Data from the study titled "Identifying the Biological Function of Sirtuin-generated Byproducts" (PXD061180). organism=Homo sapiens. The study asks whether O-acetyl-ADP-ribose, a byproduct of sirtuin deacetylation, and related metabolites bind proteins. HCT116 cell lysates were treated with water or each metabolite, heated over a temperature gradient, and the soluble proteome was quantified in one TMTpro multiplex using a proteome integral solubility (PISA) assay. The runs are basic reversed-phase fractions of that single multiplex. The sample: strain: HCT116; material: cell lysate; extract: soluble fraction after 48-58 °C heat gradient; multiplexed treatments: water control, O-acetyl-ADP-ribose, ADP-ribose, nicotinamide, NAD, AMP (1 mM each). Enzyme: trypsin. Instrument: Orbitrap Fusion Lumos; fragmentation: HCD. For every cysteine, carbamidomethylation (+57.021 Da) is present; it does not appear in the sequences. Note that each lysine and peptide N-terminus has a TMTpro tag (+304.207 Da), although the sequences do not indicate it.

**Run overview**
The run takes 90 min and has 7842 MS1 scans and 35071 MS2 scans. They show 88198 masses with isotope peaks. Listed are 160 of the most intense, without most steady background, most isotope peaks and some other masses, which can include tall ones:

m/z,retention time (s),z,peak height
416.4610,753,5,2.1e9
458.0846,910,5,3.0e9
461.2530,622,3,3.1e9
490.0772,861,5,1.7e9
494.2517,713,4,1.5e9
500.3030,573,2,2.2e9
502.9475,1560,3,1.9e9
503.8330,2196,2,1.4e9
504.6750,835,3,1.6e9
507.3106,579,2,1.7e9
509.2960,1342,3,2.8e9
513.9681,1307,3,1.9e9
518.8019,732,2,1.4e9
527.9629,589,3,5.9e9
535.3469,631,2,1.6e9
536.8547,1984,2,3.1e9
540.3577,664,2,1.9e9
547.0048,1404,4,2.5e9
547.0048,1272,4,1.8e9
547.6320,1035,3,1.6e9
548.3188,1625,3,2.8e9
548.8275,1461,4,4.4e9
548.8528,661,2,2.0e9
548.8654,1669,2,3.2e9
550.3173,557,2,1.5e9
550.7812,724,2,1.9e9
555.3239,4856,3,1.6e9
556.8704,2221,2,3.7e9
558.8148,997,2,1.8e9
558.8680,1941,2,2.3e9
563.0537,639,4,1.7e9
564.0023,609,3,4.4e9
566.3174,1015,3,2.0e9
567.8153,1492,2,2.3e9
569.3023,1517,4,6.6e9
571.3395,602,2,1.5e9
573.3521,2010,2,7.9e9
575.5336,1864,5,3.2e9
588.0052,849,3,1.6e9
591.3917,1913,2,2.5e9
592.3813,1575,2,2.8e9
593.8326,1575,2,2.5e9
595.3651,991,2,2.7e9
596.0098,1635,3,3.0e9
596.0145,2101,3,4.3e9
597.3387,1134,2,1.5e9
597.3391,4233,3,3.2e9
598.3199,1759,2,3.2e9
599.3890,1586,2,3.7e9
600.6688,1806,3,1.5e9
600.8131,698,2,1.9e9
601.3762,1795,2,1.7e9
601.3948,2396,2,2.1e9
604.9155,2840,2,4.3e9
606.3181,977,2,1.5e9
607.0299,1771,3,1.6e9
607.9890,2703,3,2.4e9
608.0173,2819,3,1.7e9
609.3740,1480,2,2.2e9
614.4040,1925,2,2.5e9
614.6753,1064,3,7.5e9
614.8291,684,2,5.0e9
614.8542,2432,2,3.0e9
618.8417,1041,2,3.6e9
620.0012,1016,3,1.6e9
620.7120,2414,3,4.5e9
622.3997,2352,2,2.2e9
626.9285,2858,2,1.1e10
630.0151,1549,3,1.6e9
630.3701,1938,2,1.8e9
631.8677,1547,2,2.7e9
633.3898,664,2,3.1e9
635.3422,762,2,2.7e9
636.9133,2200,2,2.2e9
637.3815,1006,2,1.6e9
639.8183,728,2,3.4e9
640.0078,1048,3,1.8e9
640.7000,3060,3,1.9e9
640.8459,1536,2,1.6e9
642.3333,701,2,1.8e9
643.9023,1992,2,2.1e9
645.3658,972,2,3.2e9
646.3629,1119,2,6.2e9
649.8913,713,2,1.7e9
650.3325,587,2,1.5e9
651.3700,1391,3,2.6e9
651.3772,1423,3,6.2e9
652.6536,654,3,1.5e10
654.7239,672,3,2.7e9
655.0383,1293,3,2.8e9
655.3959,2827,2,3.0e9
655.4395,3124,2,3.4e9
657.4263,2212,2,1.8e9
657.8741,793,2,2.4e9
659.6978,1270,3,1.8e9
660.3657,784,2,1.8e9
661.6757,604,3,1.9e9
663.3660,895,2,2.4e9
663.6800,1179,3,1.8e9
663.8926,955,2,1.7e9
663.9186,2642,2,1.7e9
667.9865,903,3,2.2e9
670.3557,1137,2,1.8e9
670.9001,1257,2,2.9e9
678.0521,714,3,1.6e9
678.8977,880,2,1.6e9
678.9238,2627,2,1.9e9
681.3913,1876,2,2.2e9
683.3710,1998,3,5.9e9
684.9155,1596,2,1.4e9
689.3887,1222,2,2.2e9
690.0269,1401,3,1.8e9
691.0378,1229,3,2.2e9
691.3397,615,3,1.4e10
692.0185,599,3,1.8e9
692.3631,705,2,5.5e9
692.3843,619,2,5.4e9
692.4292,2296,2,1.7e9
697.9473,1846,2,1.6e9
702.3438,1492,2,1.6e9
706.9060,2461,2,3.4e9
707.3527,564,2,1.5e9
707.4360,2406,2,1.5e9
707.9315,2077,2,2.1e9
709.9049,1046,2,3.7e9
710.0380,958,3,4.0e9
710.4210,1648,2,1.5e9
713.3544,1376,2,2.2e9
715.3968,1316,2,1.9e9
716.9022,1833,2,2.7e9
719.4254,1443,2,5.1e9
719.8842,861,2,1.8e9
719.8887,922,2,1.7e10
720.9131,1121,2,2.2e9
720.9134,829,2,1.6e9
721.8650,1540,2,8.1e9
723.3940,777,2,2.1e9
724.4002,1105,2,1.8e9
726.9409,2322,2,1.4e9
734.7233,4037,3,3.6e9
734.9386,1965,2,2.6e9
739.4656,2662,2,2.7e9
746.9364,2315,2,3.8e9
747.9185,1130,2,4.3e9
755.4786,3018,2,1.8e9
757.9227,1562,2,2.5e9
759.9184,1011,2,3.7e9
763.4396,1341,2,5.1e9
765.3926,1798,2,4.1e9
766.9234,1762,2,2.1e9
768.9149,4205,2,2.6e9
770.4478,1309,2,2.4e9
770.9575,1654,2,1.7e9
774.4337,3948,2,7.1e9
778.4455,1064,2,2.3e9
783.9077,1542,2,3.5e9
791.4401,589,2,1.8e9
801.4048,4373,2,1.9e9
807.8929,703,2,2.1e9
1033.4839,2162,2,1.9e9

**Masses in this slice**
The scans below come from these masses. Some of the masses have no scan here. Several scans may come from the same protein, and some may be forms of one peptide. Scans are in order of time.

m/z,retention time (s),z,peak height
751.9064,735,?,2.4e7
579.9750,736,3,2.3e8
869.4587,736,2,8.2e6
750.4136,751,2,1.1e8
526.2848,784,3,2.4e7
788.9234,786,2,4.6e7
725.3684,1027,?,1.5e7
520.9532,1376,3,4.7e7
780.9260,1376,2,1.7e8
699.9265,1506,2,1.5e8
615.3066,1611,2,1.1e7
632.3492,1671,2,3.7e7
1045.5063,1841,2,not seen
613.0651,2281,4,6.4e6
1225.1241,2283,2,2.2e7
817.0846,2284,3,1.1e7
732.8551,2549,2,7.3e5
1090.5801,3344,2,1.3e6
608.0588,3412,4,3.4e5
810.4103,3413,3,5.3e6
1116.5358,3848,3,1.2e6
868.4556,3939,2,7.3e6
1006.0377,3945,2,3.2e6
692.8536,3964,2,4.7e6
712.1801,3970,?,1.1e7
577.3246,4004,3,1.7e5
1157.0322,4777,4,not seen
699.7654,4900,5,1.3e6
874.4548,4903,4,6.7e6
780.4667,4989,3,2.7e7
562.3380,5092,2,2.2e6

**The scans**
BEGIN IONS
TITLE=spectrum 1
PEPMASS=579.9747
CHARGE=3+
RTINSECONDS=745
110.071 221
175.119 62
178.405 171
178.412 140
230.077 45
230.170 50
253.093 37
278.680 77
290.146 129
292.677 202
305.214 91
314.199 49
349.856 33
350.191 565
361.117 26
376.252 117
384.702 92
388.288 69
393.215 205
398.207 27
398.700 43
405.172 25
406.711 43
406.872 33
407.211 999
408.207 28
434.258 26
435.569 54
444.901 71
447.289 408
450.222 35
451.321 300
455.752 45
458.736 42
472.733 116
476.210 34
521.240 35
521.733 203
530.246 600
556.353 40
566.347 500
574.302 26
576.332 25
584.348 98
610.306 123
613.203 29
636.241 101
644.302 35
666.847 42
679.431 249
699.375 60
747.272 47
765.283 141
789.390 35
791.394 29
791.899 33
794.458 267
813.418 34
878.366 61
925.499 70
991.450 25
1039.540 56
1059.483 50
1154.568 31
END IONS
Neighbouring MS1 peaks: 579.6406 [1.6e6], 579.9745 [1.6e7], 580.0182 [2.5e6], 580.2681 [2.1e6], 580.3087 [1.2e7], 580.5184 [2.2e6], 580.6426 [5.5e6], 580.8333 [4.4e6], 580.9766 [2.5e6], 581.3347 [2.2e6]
Best hit: AAHDNMDIDK, 0.99
Marked peaks:
451.321: y1
566.347: y2
679.431: y3
794.458: y4
925.499: y5
1039.540: y6
1154.568: y7
376.252: b1
447.289: b2
584.348: b3
292.677: b3++
699.375: b4
350.191: b4++
813.418: b5
407.211: b5++
472.733: b6++
1059.483: b7
530.246: b7++
644.302: b9++
398.207: b5-H2O++
398.700: b5-NH3++
521.240: b7-H2O++
521.733: b7-NH3++
556.353: a3
574.302: p-NH3+++
230.077: int DN
253.093: int HD
361.117: int DNM
110.071: imm. H
305.214: whole tag

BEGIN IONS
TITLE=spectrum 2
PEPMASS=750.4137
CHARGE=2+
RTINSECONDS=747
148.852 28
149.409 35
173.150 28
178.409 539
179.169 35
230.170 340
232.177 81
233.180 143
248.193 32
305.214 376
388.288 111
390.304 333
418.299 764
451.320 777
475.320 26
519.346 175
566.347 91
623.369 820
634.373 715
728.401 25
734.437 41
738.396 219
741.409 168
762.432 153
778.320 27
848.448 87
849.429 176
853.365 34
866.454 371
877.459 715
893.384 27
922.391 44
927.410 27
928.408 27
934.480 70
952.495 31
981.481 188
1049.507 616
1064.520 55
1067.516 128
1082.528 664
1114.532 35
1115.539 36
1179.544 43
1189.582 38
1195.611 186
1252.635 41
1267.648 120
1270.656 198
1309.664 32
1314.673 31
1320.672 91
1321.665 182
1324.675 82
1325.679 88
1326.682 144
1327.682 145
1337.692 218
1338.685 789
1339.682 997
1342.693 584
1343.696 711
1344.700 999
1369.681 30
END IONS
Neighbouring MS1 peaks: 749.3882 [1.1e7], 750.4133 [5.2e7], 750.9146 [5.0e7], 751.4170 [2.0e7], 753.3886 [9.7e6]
Best hit: ITDQDGDK, 0.99
Marked peaks:
451.320: y1
566.347: y2
623.369: y3
738.396: y4
866.454: y5
981.481: y6
1082.528: y7
418.299: b1
519.346: b2
634.373: b3
762.432: b4
877.459: b5
934.480: b6
1049.507: b7
848.448: y5-H2O
849.429: y5-NH3
1064.520: y7-H2O
390.304: a1
734.437: a4
741.409: p-H2O++
305.214: whole tag

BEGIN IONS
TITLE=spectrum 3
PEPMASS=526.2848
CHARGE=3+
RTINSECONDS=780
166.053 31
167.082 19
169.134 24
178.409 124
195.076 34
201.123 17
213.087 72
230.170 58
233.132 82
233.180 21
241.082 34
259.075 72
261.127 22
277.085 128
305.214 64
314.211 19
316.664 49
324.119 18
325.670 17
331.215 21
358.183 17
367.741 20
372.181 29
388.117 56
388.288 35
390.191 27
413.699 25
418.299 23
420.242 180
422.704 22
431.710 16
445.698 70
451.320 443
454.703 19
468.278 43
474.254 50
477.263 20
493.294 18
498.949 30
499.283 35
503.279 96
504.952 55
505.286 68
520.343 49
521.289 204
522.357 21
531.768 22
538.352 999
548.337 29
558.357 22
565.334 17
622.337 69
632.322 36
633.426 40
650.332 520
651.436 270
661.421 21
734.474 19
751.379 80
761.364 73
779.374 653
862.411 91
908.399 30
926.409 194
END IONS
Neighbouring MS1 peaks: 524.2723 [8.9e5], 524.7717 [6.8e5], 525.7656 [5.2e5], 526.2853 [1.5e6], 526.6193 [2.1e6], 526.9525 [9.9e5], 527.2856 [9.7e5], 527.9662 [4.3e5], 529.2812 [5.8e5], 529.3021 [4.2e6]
Best hit: DTEEM(+15.99)LSK, 0.99
Marked peaks:
451.320: y1
538.352: y2
651.436: y3
420.242: b1
521.289: b2
650.332: b3
779.374: b4
926.409: b5
520.343: y2-H2O
633.426: y3-H2O
734.474: y4-CH4SO
503.279: b2-H2O
632.322: b3-H2O
761.364: b4-H2O
862.411: b5-CH4SO
908.399: b5-H2O
493.294: a2
622.337: a3
751.379: a4
504.952: p-CH4SO+++
201.123: int LS
233.132: int M(+15.99)L-CO
259.075: int EM(+15.99)-H2O
261.127: int M(+15.99)L
277.085: int EM(+15.99)
305.214: whole tag
505.286: p-CH4SO+++ iso1

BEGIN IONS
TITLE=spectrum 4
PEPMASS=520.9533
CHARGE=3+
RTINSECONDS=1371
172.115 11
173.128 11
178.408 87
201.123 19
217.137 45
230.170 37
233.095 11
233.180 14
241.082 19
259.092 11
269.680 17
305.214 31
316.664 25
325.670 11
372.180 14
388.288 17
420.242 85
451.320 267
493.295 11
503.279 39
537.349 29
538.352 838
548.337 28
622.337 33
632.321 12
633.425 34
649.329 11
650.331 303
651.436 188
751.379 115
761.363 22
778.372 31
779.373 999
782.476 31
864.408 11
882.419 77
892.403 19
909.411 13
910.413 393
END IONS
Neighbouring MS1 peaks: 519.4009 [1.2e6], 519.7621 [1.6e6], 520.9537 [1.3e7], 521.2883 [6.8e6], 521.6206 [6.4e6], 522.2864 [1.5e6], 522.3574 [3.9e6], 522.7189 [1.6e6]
Relative to scan 3, this peptide measures about 15.99 Da lighter. The peaks in common include that scan's b1, b3, b4, y1, y2 and y3. Shifted by that mass: scan 3's b5 to 910.413.
Best hit: DTEEMLSK, 0.99
Marked peaks:
451.320: y1
538.352: y2
269.680: y2++
651.436: y3
782.476: y4
420.242: b1
650.331: b3
779.373: b4
910.413: b5
633.425: y3-H2O
503.279: b2-H2O
632.321: b3-H2O
761.363: b4-H2O
892.403: b5-H2O
493.295: a2
622.337: a3
751.379: a4
882.419: a5
173.128: int LS-CO
201.123: int LS
241.082: int EE-H2O
259.092: int EE
305.214: whole tag

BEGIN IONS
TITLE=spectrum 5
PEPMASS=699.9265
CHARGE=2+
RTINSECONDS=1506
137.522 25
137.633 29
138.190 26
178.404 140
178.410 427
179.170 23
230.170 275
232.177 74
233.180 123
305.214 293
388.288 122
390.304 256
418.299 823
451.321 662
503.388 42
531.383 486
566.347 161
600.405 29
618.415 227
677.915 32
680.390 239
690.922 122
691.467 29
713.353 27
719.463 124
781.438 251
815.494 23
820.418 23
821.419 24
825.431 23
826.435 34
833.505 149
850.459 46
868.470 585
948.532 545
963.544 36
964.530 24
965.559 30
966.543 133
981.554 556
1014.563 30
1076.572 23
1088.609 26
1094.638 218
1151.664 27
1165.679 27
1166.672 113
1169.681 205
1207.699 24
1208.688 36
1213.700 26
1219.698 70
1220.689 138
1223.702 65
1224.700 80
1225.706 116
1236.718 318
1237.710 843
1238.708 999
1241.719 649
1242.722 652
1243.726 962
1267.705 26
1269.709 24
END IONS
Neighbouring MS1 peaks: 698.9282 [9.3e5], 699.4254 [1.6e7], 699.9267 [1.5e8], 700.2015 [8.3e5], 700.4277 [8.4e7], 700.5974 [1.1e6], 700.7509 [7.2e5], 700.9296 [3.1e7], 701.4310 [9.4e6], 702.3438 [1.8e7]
Best hit: LLSTNDK, 0.99
Marked peaks:
451.321: y1
566.347: y2
680.390: y3
781.438: y4
868.470: y5
981.554: y6
418.299: b1
531.383: b2
618.415: b3
719.463: b4
833.505: b5
948.532: b6
850.459: y5-H2O
963.544: y6-H2O
964.530: y6-NH3
600.405: b3-H2O
815.494: b5-H2O
390.304: a1
503.388: a2
691.467: a4
690.922: p-H2O++
305.214: whole tag

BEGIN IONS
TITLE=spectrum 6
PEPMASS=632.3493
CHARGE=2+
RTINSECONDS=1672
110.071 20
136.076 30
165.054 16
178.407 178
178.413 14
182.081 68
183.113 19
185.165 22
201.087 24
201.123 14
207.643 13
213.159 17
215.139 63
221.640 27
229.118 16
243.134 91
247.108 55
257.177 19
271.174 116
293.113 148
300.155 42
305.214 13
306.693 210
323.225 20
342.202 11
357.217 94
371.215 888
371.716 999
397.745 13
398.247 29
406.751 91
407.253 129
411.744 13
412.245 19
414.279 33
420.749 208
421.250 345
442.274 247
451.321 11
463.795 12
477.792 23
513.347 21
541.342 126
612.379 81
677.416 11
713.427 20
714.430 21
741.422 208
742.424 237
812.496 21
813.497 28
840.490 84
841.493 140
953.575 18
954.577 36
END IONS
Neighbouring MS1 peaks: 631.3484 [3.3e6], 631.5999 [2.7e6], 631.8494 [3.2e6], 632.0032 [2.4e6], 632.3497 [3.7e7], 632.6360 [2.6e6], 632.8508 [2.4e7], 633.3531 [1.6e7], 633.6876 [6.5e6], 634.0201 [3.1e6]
Best hit: HVAEVLEY, 0.99
Marked peaks:
182.081: y1
442.274: b1
541.342: b2
612.379: b3
741.422: b4
371.215: b4++
840.490: b5
420.749: b5++
953.575: b6
293.113: y2-H2O
411.744: b5-H2O++
414.279: a1
513.347: a2
713.427: a4
812.496: a5
185.165: int VL-CO
201.087: int AE
201.123: int EV-CO
213.159: int VL
215.139: int LE-CO
229.118: int EV
243.134: int LE
300.155: int VAE
342.202: int EVL
110.071: imm. H
136.076: imm. Y
305.214: whole tag

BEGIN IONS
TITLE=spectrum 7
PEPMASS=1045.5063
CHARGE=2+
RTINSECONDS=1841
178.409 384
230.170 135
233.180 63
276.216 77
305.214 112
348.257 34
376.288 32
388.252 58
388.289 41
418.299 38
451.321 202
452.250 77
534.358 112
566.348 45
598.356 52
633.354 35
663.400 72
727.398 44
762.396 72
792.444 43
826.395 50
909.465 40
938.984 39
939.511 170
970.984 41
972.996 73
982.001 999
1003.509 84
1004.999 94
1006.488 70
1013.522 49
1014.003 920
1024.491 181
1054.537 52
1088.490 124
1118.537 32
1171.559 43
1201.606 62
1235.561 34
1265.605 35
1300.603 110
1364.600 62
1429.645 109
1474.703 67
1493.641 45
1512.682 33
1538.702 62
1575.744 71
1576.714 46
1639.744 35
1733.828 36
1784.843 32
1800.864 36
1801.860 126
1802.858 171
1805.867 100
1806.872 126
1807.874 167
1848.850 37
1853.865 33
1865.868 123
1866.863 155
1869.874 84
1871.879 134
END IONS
Best hit: no peptide assigned

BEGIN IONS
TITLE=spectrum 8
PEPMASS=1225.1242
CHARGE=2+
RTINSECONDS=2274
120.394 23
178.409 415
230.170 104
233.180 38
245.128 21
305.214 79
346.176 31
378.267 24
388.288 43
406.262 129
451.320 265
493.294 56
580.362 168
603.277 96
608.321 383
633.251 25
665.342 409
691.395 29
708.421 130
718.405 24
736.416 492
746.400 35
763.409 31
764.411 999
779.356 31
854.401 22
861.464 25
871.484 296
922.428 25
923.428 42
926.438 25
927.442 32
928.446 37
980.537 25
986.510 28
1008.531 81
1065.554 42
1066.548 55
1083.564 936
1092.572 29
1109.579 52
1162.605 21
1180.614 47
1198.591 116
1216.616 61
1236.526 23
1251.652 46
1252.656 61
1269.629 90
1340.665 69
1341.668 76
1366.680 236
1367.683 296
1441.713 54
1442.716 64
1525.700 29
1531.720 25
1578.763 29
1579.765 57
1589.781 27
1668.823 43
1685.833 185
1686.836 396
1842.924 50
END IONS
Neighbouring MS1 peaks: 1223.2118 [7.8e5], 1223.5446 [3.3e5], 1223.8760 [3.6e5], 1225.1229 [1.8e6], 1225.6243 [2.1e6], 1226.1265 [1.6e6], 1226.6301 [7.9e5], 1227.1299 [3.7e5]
Best hit: TSDGVPFTAADPDYQEK, 0.99
Marked peaks:
451.320: y1
580.362: y2
708.421: y3
871.484: y4
986.510: y5
1083.564: y6
1198.591: y7
1269.629: y8
1340.665: y9
1441.713: y10
1685.833: y12
406.262: b1
493.294: b2
608.321: b3
665.342: b4
764.411: b5
861.464: b6
1008.531: b7
1109.579: b8
1180.614: b9
1251.652: b10
1366.680: b11
1578.763: b13
691.395: y3-NH3
1065.554: y6-H2O
746.400: b5-H2O
1162.605: b9-H2O
378.267: a1
736.416: a5
980.537: a7
1216.616: p-NH3++
245.128: int PF
346.176: int PFT
603.277: int PFTAAD
633.251: int PDYQE
305.214: whole tag
1066.548: y6-H2O iso1
1252.656: b10 iso1
1341.668: y9 iso1
1367.683: b11 iso1
1442.716: y10 iso1

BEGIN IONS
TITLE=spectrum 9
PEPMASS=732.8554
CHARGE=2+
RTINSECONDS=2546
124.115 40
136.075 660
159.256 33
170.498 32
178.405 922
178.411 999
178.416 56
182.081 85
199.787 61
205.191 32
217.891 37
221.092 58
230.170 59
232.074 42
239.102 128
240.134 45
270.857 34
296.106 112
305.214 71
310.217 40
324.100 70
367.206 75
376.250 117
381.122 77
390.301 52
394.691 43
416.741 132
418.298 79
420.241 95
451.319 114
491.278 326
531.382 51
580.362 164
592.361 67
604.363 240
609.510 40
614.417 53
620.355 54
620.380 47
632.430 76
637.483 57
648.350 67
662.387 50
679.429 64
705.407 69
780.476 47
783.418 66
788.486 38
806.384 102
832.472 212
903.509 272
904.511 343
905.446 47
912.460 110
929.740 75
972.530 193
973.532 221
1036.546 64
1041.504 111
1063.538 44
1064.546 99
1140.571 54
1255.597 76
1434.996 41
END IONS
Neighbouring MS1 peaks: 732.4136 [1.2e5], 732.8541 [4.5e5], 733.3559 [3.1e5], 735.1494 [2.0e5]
Best hit: ADIEVACYGY, 0.99
Marked peaks:
182.081: y1
239.102: y2
376.250: b1
491.278: b2
604.363: b3
832.472: b5
903.509: b6
1063.538: b7
221.092: y2-H2O
381.122: int CYG
136.075: imm. Y
305.214: whole tag

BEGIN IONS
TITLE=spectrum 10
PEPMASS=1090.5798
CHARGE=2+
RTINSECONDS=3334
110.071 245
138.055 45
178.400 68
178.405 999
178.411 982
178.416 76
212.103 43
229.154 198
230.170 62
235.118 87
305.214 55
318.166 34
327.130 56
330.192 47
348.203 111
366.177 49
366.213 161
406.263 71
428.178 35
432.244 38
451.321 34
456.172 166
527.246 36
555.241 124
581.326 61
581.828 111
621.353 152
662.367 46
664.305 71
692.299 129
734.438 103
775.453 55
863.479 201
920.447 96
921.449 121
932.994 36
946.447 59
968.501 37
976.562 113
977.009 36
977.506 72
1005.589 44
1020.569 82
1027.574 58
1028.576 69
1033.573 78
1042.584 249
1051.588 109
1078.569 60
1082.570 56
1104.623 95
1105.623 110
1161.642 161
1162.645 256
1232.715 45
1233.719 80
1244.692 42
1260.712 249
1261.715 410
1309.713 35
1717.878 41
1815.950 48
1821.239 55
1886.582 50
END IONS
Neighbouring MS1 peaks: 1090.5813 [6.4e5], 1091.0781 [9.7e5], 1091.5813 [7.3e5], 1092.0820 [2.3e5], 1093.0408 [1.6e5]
Best hit: TTNIELQGVPNDEVHPL, 0.99
Marked peaks:
229.154: y2
366.213: y3
920.447: y8
406.263: b1
621.353: b3
734.438: b4
863.479: b5
976.562: b6
1104.623: b7
1161.642: b8
1260.712: b9
348.203: y3-H2O
1232.715: a9
327.130: int PND
366.177: int EVH
456.172: int PNDE
555.241: int PNDEV
692.299: int PNDEVH
110.071: imm. H
305.214: whole tag
1105.623: b7 iso1

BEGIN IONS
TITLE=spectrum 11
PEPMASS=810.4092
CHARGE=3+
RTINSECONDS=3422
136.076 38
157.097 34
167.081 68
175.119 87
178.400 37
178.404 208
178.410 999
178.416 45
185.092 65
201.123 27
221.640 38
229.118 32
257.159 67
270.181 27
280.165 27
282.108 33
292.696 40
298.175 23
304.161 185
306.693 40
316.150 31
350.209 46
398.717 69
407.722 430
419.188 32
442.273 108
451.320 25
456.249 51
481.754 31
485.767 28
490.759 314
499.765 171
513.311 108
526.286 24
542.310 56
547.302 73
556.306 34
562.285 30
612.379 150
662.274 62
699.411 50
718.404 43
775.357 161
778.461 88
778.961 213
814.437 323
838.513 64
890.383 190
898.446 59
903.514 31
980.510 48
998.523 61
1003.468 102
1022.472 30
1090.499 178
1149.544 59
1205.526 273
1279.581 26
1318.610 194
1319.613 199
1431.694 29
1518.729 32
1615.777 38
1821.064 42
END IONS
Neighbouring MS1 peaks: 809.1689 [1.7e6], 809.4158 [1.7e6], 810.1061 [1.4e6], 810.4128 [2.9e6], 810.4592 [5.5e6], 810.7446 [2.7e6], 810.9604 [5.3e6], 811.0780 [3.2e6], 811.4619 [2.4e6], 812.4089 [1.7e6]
Best hit: HAVSDPSILDSLDLNEDER, 0.99
Marked peaks:
175.119: y1
304.161: y2
419.188: y3
662.274: y5
775.357: y6
890.383: y7
1003.468: y8
1090.499: y9
1205.526: y10
1318.610: y11
1431.694: y12
1518.729: y13
1615.777: y14
442.273: b1
221.640: b1++
513.311: b2
257.159: b2++
612.379: b3
306.693: b3++
699.411: b4
350.209: b4++
814.437: b5
407.722: b5++
456.249: b6++
998.523: b7
499.765: b7++
556.306: b8++
398.717: b5-H2O++
980.510: b7-H2O
490.759: b7-H2O++
547.302: b8-H2O++
157.097: int PS-CO
167.081: int PS-H2O
185.092: int PS
201.123: int SI
229.118: int LD
280.165: int PSI-H2O
298.175: int PSI
316.150: int LDS
526.286: int PSILD
1319.613: y11 iso1

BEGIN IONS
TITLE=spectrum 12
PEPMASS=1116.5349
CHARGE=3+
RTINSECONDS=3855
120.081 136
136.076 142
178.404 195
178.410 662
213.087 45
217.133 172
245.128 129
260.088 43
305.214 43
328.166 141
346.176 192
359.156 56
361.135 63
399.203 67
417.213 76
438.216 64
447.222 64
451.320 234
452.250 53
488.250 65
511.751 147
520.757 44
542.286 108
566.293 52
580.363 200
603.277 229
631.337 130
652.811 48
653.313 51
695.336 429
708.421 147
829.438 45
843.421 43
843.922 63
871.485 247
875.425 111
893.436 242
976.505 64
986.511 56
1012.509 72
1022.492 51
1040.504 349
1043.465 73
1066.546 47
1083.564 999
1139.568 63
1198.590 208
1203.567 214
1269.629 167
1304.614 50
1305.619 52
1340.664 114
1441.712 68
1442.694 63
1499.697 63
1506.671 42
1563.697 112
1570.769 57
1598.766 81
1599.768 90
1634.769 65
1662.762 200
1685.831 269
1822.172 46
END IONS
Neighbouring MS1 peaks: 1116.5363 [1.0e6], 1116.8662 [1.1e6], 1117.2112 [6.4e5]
Relative to scan 8, the neutral mass is about 898.35 Da heavier. Shared peaks include scan 8's y4, y5, y6, y7, y8, y9, y10 and y12. Shifted by that mass: scan 8's b1 to 1304.614 (b8 here), b3 to 1506.671 (b10 here), b4 to 1563.697 (b11 here), b5 to 1662.762 (b12 here).
Best hit: M(+15.99)NEPTFYTSDGVPFTAADPDYQEK, 0.99
Marked peaks:
451.320: y1
580.363: y2
708.421: y3
871.485: y4
986.511: y5
1083.564: y6
542.286: y6++
1198.590: y7
1269.629: y8
1340.664: y9
1441.712: y10
1685.831: y12
843.421: y12++
1022.492: y16++
452.250: b1
566.293: b2
695.336: b3
893.436: b5
1040.504: b6
1203.567: b7
1304.614: b8
1506.671: b10
1563.697: b11
1662.762: b12
1066.546: y6-NH3
1570.769: y11-H2O
631.337: b3-CH4SO
829.438: b5-CH4SO
875.425: b5-H2O
976.505: b6-CH4SO
1139.568: b7-CH4SO
1499.697: b11-CH4SO
1598.766: b12-CH4SO
1012.509: a6
1634.769: a12
213.087: int DP
217.133: int PF-CO
245.128: int PF
260.088: int SDG
328.166: int PTF-H2O
346.176: int PTF
359.156: int SDGV
361.135: int TSDG
417.213: int PFTA
488.250: int PFTAA
603.277: int PFTAAD
120.081: imm. F
136.076: imm. Y
305.214: whole tag
843.922: y12++ iso1
1305.619: b8 iso1
1599.768: b12-CH4SO iso1

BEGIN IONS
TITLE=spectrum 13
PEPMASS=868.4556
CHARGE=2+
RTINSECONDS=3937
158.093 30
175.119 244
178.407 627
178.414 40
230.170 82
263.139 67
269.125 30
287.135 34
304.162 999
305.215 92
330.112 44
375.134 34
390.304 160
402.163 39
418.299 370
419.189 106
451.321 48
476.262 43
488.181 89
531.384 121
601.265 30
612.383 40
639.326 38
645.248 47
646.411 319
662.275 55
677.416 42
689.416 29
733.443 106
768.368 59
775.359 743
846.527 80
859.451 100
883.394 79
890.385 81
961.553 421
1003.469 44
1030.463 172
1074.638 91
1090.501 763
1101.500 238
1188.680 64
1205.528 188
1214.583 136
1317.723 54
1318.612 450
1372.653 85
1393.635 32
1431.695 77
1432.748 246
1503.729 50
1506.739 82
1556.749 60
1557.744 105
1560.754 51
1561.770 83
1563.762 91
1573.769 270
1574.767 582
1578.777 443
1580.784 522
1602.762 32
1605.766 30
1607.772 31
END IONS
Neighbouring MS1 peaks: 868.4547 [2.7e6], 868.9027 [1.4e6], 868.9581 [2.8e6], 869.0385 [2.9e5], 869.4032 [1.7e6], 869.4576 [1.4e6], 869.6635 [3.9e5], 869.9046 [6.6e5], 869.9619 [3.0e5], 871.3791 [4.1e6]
Compared with scan 11, this peptide measures about 693.31 Da lighter. The peaks in common include scan 11's y3, y5, y6, y7, y8, y9, y10 and y11.
Best hit: ILDSLDLNEDER, 0.99
Marked peaks:
175.119: y1
304.162: y2
419.189: y3
662.275: y5
775.359: y6
890.385: y7
1003.469: y8
1090.501: y9
1205.528: y10
1318.612: y11
418.299: b1
531.384: b2
646.411: b3
733.443: b4
846.527: b5
961.553: b6
1074.638: b7
1188.680: b8
1317.723: b9
1432.748: b10
158.093: y1-NH3
287.135: y2-NH3
402.163: y3-NH3
645.248: y5-NH3
390.304: a1
859.451: p-H2O++
305.215: whole tag

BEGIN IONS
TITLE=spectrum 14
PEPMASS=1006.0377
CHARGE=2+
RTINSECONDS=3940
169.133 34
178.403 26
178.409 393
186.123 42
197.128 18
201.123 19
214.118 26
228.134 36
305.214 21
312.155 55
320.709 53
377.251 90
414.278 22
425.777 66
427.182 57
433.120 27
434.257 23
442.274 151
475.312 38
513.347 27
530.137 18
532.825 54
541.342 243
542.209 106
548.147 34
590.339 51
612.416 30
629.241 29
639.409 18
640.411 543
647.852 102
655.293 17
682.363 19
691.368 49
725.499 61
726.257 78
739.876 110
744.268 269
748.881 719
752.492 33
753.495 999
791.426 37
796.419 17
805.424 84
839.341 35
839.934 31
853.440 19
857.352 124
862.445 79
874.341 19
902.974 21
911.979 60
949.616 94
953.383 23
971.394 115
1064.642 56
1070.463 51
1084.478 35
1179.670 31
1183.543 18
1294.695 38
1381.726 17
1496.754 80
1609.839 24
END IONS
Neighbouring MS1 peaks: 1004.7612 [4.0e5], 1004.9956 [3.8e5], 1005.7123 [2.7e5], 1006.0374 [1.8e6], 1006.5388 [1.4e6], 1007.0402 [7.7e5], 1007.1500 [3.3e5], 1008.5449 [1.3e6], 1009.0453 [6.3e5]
Best hit: HVVLPVDDDSDLNVVA, 0.99
Marked peaks:
442.274: b1
541.342: b2
640.411: b3
753.495: b4
949.616: b6
1064.642: b7
1179.670: b8
590.339: b8++
1294.695: b9
647.852: b9++
1381.726: b10
691.368: b10++
1496.754: b11
748.881: b11++
1609.839: b12
805.424: b12++
862.445: b13++
911.979: b14++
682.363: b10-H2O++
739.876: b11-H2O++
796.419: b12-H2O++
853.440: b13-H2O++
902.974: b14-H2O++
414.278: a1
513.347: a2
612.416: a3
725.499: a4
169.133: int PV-CO
186.123: int NV-CO
197.128: int PV
214.118: int NV
228.134: int LN
312.155: int PVD
427.182: int PVDD
433.120: int DDDS
542.209: int PVDDD
629.241: int PVDDDS
305.214: whole tag

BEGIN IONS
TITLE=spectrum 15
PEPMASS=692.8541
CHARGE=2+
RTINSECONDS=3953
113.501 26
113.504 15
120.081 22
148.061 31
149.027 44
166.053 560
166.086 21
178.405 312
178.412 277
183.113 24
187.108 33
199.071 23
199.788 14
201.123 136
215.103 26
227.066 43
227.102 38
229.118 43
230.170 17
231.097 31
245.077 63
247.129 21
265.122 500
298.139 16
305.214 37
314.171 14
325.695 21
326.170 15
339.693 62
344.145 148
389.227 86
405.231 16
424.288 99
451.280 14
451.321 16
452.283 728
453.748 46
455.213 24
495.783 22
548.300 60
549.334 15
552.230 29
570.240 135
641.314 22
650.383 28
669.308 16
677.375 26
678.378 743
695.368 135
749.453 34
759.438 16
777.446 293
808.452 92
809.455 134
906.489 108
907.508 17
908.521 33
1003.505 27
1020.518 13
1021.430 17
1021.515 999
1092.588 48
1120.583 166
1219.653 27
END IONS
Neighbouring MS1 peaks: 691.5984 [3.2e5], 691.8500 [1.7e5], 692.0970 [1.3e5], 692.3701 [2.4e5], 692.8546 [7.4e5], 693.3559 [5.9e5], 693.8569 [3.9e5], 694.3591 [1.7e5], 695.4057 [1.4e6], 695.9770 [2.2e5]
Best hit: FPEVEDVVM(+15.99), 0.99
Marked peaks:
166.053: y1
265.122: y2
452.283: b1
549.334: b2
678.378: b3
777.446: b4
906.489: b5
1021.515: b6
1120.583: b7
1219.653: b8
201.123: y2-CH4SO
759.438: b4-H2O
1003.505: b6-H2O
424.288: a1
650.383: a3
749.453: a4
1092.588: a7
187.108: int DV-CO
215.103: int DV
227.066: int ED-H2O
227.102: int PE
229.118: int EV
245.077: int ED
314.171: int DVV
326.170: int PEV
344.145: int VED
455.213: int PEVE
570.240: int PEVED
669.308: int PEVEDV
120.081: imm. F
305.214: whole tag

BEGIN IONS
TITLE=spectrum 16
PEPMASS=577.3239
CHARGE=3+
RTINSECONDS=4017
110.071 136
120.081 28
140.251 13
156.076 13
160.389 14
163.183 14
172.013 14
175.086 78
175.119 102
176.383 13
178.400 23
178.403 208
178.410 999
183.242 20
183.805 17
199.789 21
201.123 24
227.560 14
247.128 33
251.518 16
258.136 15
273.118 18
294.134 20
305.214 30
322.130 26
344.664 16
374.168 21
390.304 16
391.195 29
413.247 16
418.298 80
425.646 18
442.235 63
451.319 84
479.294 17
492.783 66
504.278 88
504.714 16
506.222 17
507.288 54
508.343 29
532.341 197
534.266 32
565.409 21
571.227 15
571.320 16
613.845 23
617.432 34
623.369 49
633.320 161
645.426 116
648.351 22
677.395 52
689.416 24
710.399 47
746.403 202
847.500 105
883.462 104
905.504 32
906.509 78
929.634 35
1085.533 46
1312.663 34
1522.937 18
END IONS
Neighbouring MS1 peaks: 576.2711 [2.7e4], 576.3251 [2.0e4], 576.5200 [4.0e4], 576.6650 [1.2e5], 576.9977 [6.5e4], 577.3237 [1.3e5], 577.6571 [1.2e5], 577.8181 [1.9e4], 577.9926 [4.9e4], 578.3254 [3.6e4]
Best hit: INLW(+15.99)HLEITDR, 0.90
Marked peaks:
175.119: y1
391.195: y3
504.278: y4
633.320: y5
746.403: y6
883.462: y7
442.235: y7++
1085.533: y8
1312.663: y10
418.298: b1
532.341: b2
645.426: b3
847.500: b4
492.783: b5++
613.845: b7++
273.118: y2-NH3
374.168: y3-NH3
534.266: y8-H2O++
390.304: a1
617.432: a3
571.320: p-H2O+++
110.071: imm. H
305.214: whole tag

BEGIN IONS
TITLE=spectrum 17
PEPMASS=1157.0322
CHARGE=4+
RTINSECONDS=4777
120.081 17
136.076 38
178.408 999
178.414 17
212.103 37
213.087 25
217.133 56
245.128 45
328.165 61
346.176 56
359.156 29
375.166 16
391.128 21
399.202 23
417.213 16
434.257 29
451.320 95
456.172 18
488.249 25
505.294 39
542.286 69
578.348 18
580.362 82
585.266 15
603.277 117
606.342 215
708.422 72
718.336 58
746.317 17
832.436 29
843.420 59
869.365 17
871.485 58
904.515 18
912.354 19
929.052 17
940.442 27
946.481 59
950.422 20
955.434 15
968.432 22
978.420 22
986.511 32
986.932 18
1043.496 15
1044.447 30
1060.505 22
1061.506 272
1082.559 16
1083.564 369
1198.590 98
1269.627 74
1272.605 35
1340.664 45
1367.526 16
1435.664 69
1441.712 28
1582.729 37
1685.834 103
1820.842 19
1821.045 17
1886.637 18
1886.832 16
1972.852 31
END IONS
Against scan 12, the neutral mass is about 1277.52 Da heavier. The peaks in common include that scan's y6, y6++, y7, y8, y9, y10, y12 and y12++. Shifted by that mass: scan 12's b3 to 1972.852 (b14 here).
Best hit: EATPENDPNYFM(+15.99)NEPTFYTSDGVPFTAADPDYQEK, 0.99
Marked peaks:
451.320: y1
580.362: y2
708.422: y3
871.485: y4
986.511: y5
1083.564: y6
542.286: y6++
1198.590: y7
1269.627: y8
1340.664: y9
1441.712: y10
1685.834: y12
843.420: y12++
434.257: b1
505.294: b2
606.342: b3
832.436: b5
946.481: b6
1061.506: b7
1272.605: b9
1435.664: b10
1582.729: b11
1972.852: b14
1043.496: b7-H2O
578.348: a3
212.103: int PN
213.087: int DP
217.133: int PF-CO
245.128: int PF
328.165: int PTF-H2O
346.176: int PTF
359.156: int SDGV
375.166: int PNY
391.128: int M(+15.99)NE
417.213: int PFTA
456.172: int PEND
488.249: int PFTAA
603.277: int PFTAAD
120.081: imm. F
136.076: imm. Y

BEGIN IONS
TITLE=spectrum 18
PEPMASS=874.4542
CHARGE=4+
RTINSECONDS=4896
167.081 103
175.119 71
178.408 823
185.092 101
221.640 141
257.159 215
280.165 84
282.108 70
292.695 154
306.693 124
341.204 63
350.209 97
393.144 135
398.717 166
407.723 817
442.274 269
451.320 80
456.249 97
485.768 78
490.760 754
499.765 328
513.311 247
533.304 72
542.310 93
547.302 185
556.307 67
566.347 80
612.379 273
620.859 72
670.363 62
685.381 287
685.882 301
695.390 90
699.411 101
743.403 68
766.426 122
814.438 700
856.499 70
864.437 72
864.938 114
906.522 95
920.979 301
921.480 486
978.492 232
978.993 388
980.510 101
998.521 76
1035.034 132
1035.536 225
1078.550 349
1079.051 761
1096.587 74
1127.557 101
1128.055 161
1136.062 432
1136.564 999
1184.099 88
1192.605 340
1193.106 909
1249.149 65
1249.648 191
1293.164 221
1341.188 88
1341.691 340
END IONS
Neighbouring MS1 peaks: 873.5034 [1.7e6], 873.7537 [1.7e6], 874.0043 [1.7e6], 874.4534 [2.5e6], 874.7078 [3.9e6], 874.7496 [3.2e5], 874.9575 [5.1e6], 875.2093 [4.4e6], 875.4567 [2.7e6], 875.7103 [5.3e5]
Relative to scan 11, the neutral mass is about 1065.58 Da heavier. The peaks in common include scan 11's b4++, b5, b5++, b6++, b7, b7++, b8++ and y1.
Best hit: HAVSDPSILDSLDLNEDEREVLINNINR, 0.99
Marked peaks:
175.119: y1
856.499: y7
620.859: y10++
685.381: y11++
864.437: y14++
920.979: y15++
978.492: y16++
1035.034: y17++
1078.550: y18++
1136.062: y19++
1192.605: y20++
1249.149: y21++
1341.188: y23++
442.274: b1
221.640: b1++
513.311: b2
257.159: b2++
612.379: b3
306.693: b3++
699.411: b4
350.209: b4++
814.438: b5
407.723: b5++
456.249: b6++
998.521: b7
499.765: b7++
556.307: b8++
670.363: b10++
1128.055: b18++
1127.557: y19-NH3++
1184.099: y20-NH3++
341.204: b4-H2O++
398.717: b5-H2O++
980.510: b7-H2O
490.760: b7-H2O++
547.302: b8-H2O++
167.081: int PS-H2O
185.092: int PS
685.882: y11++ iso1
864.938: y14++ iso1
921.480: y15++ iso1
978.993: y16++ iso1
1035.536: y17++ iso1
1079.051: y18++ iso1
1136.564: y19++ iso1
1193.106: y20++ iso1
1249.648: y21++ iso1

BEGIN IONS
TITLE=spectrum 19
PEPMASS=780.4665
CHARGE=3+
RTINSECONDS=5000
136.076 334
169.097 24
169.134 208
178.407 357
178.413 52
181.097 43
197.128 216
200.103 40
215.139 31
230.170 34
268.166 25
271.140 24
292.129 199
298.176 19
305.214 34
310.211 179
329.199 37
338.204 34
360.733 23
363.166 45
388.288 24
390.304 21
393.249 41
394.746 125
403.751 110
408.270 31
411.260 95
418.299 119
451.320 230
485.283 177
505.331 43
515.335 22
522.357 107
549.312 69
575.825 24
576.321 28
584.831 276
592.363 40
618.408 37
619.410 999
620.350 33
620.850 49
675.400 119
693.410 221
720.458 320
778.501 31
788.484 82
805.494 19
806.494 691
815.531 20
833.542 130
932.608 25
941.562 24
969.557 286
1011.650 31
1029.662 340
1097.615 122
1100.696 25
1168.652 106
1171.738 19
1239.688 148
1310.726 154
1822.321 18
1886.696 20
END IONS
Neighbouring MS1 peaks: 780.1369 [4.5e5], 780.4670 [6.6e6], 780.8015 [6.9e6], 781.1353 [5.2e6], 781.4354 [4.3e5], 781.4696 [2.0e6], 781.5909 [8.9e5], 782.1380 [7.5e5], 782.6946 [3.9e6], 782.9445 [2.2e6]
Best hit: ISSTLYQAAAPVLTPAK, 0.99
Marked peaks:
451.320: y1
522.357: y2
619.410: y3
310.211: y3++
720.458: y4
360.733: y4++
833.542: y5
932.608: y6
1029.662: y7
515.335: y7++
1100.696: y8
1171.738: y9
418.299: b1
505.331: b2
592.363: b3
693.410: b4
806.494: b5
969.557: b6
1097.615: b7
1168.652: b8
1239.688: b9
1310.726: b10
815.531: y5-H2O
408.270: y5-H2O++
1011.650: y7-H2O
675.400: b4-H2O
788.484: b5-H2O
390.304: a1
778.501: a5
941.562: a6
169.097: int AP
169.134: int PV-CO
197.128: int PV
200.103: int QA
215.139: int TL
268.166: int APV
271.140: int QAA
292.129: int YQ
363.166: int YQA
411.260: int PVLT
136.076: imm. Y
305.214: whole tag

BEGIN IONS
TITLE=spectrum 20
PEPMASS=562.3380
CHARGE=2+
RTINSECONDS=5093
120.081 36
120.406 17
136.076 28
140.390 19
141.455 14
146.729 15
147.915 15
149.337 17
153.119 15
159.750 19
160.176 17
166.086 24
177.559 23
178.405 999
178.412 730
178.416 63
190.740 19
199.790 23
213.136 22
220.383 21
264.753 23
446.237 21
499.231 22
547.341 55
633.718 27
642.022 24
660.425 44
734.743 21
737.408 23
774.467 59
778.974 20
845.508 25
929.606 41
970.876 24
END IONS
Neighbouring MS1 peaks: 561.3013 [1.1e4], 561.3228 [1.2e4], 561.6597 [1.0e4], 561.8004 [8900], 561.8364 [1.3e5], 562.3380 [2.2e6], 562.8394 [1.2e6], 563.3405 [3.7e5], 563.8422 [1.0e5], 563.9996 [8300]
Best hit: ELLNALF, 0.70
Marked peaks:
166.086: y1
547.341: b2
660.425: b3
774.467: b4
845.508: b5
446.237: y4-H2O
120.081: imm. F

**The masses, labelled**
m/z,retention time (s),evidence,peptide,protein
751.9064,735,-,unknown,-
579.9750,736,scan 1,AAHDNMDIDK,CHMP4B (or a close relative)
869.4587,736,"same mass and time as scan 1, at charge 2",AAHDNMDIDK,CHMP4B (or a close relative)
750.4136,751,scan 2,ITDQDGDK,SLC38A1
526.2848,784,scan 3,DTEEM(+15.99)LSK,CHMP4B
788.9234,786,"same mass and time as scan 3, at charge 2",DTEEM(+15.99)LSK,CHMP4B
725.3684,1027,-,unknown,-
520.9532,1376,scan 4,DTEEMLSK,CHMP4B
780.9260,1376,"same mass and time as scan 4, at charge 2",DTEEMLSK,CHMP4B
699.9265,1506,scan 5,LLSTNDK,PPP2R2A (or a close relative)
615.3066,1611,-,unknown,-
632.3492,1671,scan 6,HVAEVLEY,EIF2S1
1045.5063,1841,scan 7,unknown,-
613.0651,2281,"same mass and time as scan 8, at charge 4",TSDGVPFTAADPDYQEK,PAIP1
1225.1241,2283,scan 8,TSDGVPFTAADPDYQEK,PAIP1
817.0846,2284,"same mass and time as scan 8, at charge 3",TSDGVPFTAADPDYQEK,PAIP1
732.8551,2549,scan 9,ADIEVACYGY,EIF2S1
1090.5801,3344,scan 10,TTNIELQGVPNDEVHPL,RBBP5
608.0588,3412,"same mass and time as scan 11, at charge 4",HAVSDPSILDSLDLNEDER,EIF2S1
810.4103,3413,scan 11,HAVSDPSILDSLDLNEDER,EIF2S1
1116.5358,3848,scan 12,M(+15.99)NEPTFYTSDGVPFTAADPDYQEK,PAIP1
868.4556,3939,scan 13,ILDSLDLNEDER,EIF2S1
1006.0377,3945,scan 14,HVVLPVDDDSDLNVVA,RBBP5
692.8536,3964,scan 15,FPEVEDVVM(+15.99),EIF2S1
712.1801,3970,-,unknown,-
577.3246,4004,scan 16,INLW(+15.99)HLEITDR,PPP2R2A (or a close relative)
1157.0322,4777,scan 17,EATPENDPNYFM(+15.99)NEPTFYTSDGVPFTAADPDYQEK,PAIP1
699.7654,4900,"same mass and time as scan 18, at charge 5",HAVSDPSILDSLDLNEDEREVLINNINR,EIF2S1
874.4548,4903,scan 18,HAVSDPSILDSLDLNEDEREVLINNINR,EIF2S1
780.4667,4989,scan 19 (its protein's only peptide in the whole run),ISSTLYQAAAPVLTPAK,KRTCAP2 (rests on one peptide)
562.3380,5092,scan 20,ELLNALF (uncertain),"PAIP1, if the peptide is right"

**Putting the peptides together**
- Scans 1, 3 and 4: 2 peptides of Charged multivesicular body protein 4b (CHMP4B, Q9H444). These scans cover residues 31-38 and 118-127 of its 224 residues. 1 of the peptides could also come from a close relative.
- Scans 5 and 16: 2 peptides of Serine/threonine-protein phosphatase 2A 55 kDa regulatory subunit B alpha isoform (PPP2R2A, P63151). These scans cover residues 111-117 and 200-210 of its 447 residues. Each could also come from a close relative.
- Scans 6, 9, 11, 13, 15 and 18: 6 peptides of Eukaryotic translation initiation factor 2 subunit 1 (EIF2S1, P05198). These scans cover residues 13-21, 114-121, 155-182 and 193-202 of its 315 residues.
- Scans 8, 12 and 17: 3 peptides of Polyadenylate-binding protein-interacting protein 1 (PAIP1, Q9H074). These scans cover residues 388-422 of its 479 residues. Scan 20 may belong here too.
- Scans 10 and 14: 2 peptides of Retinoblastoma-binding protein 5 (RBBP5, Q15291). These scans cover residues 142-157 and 454-470 of its 538 residues.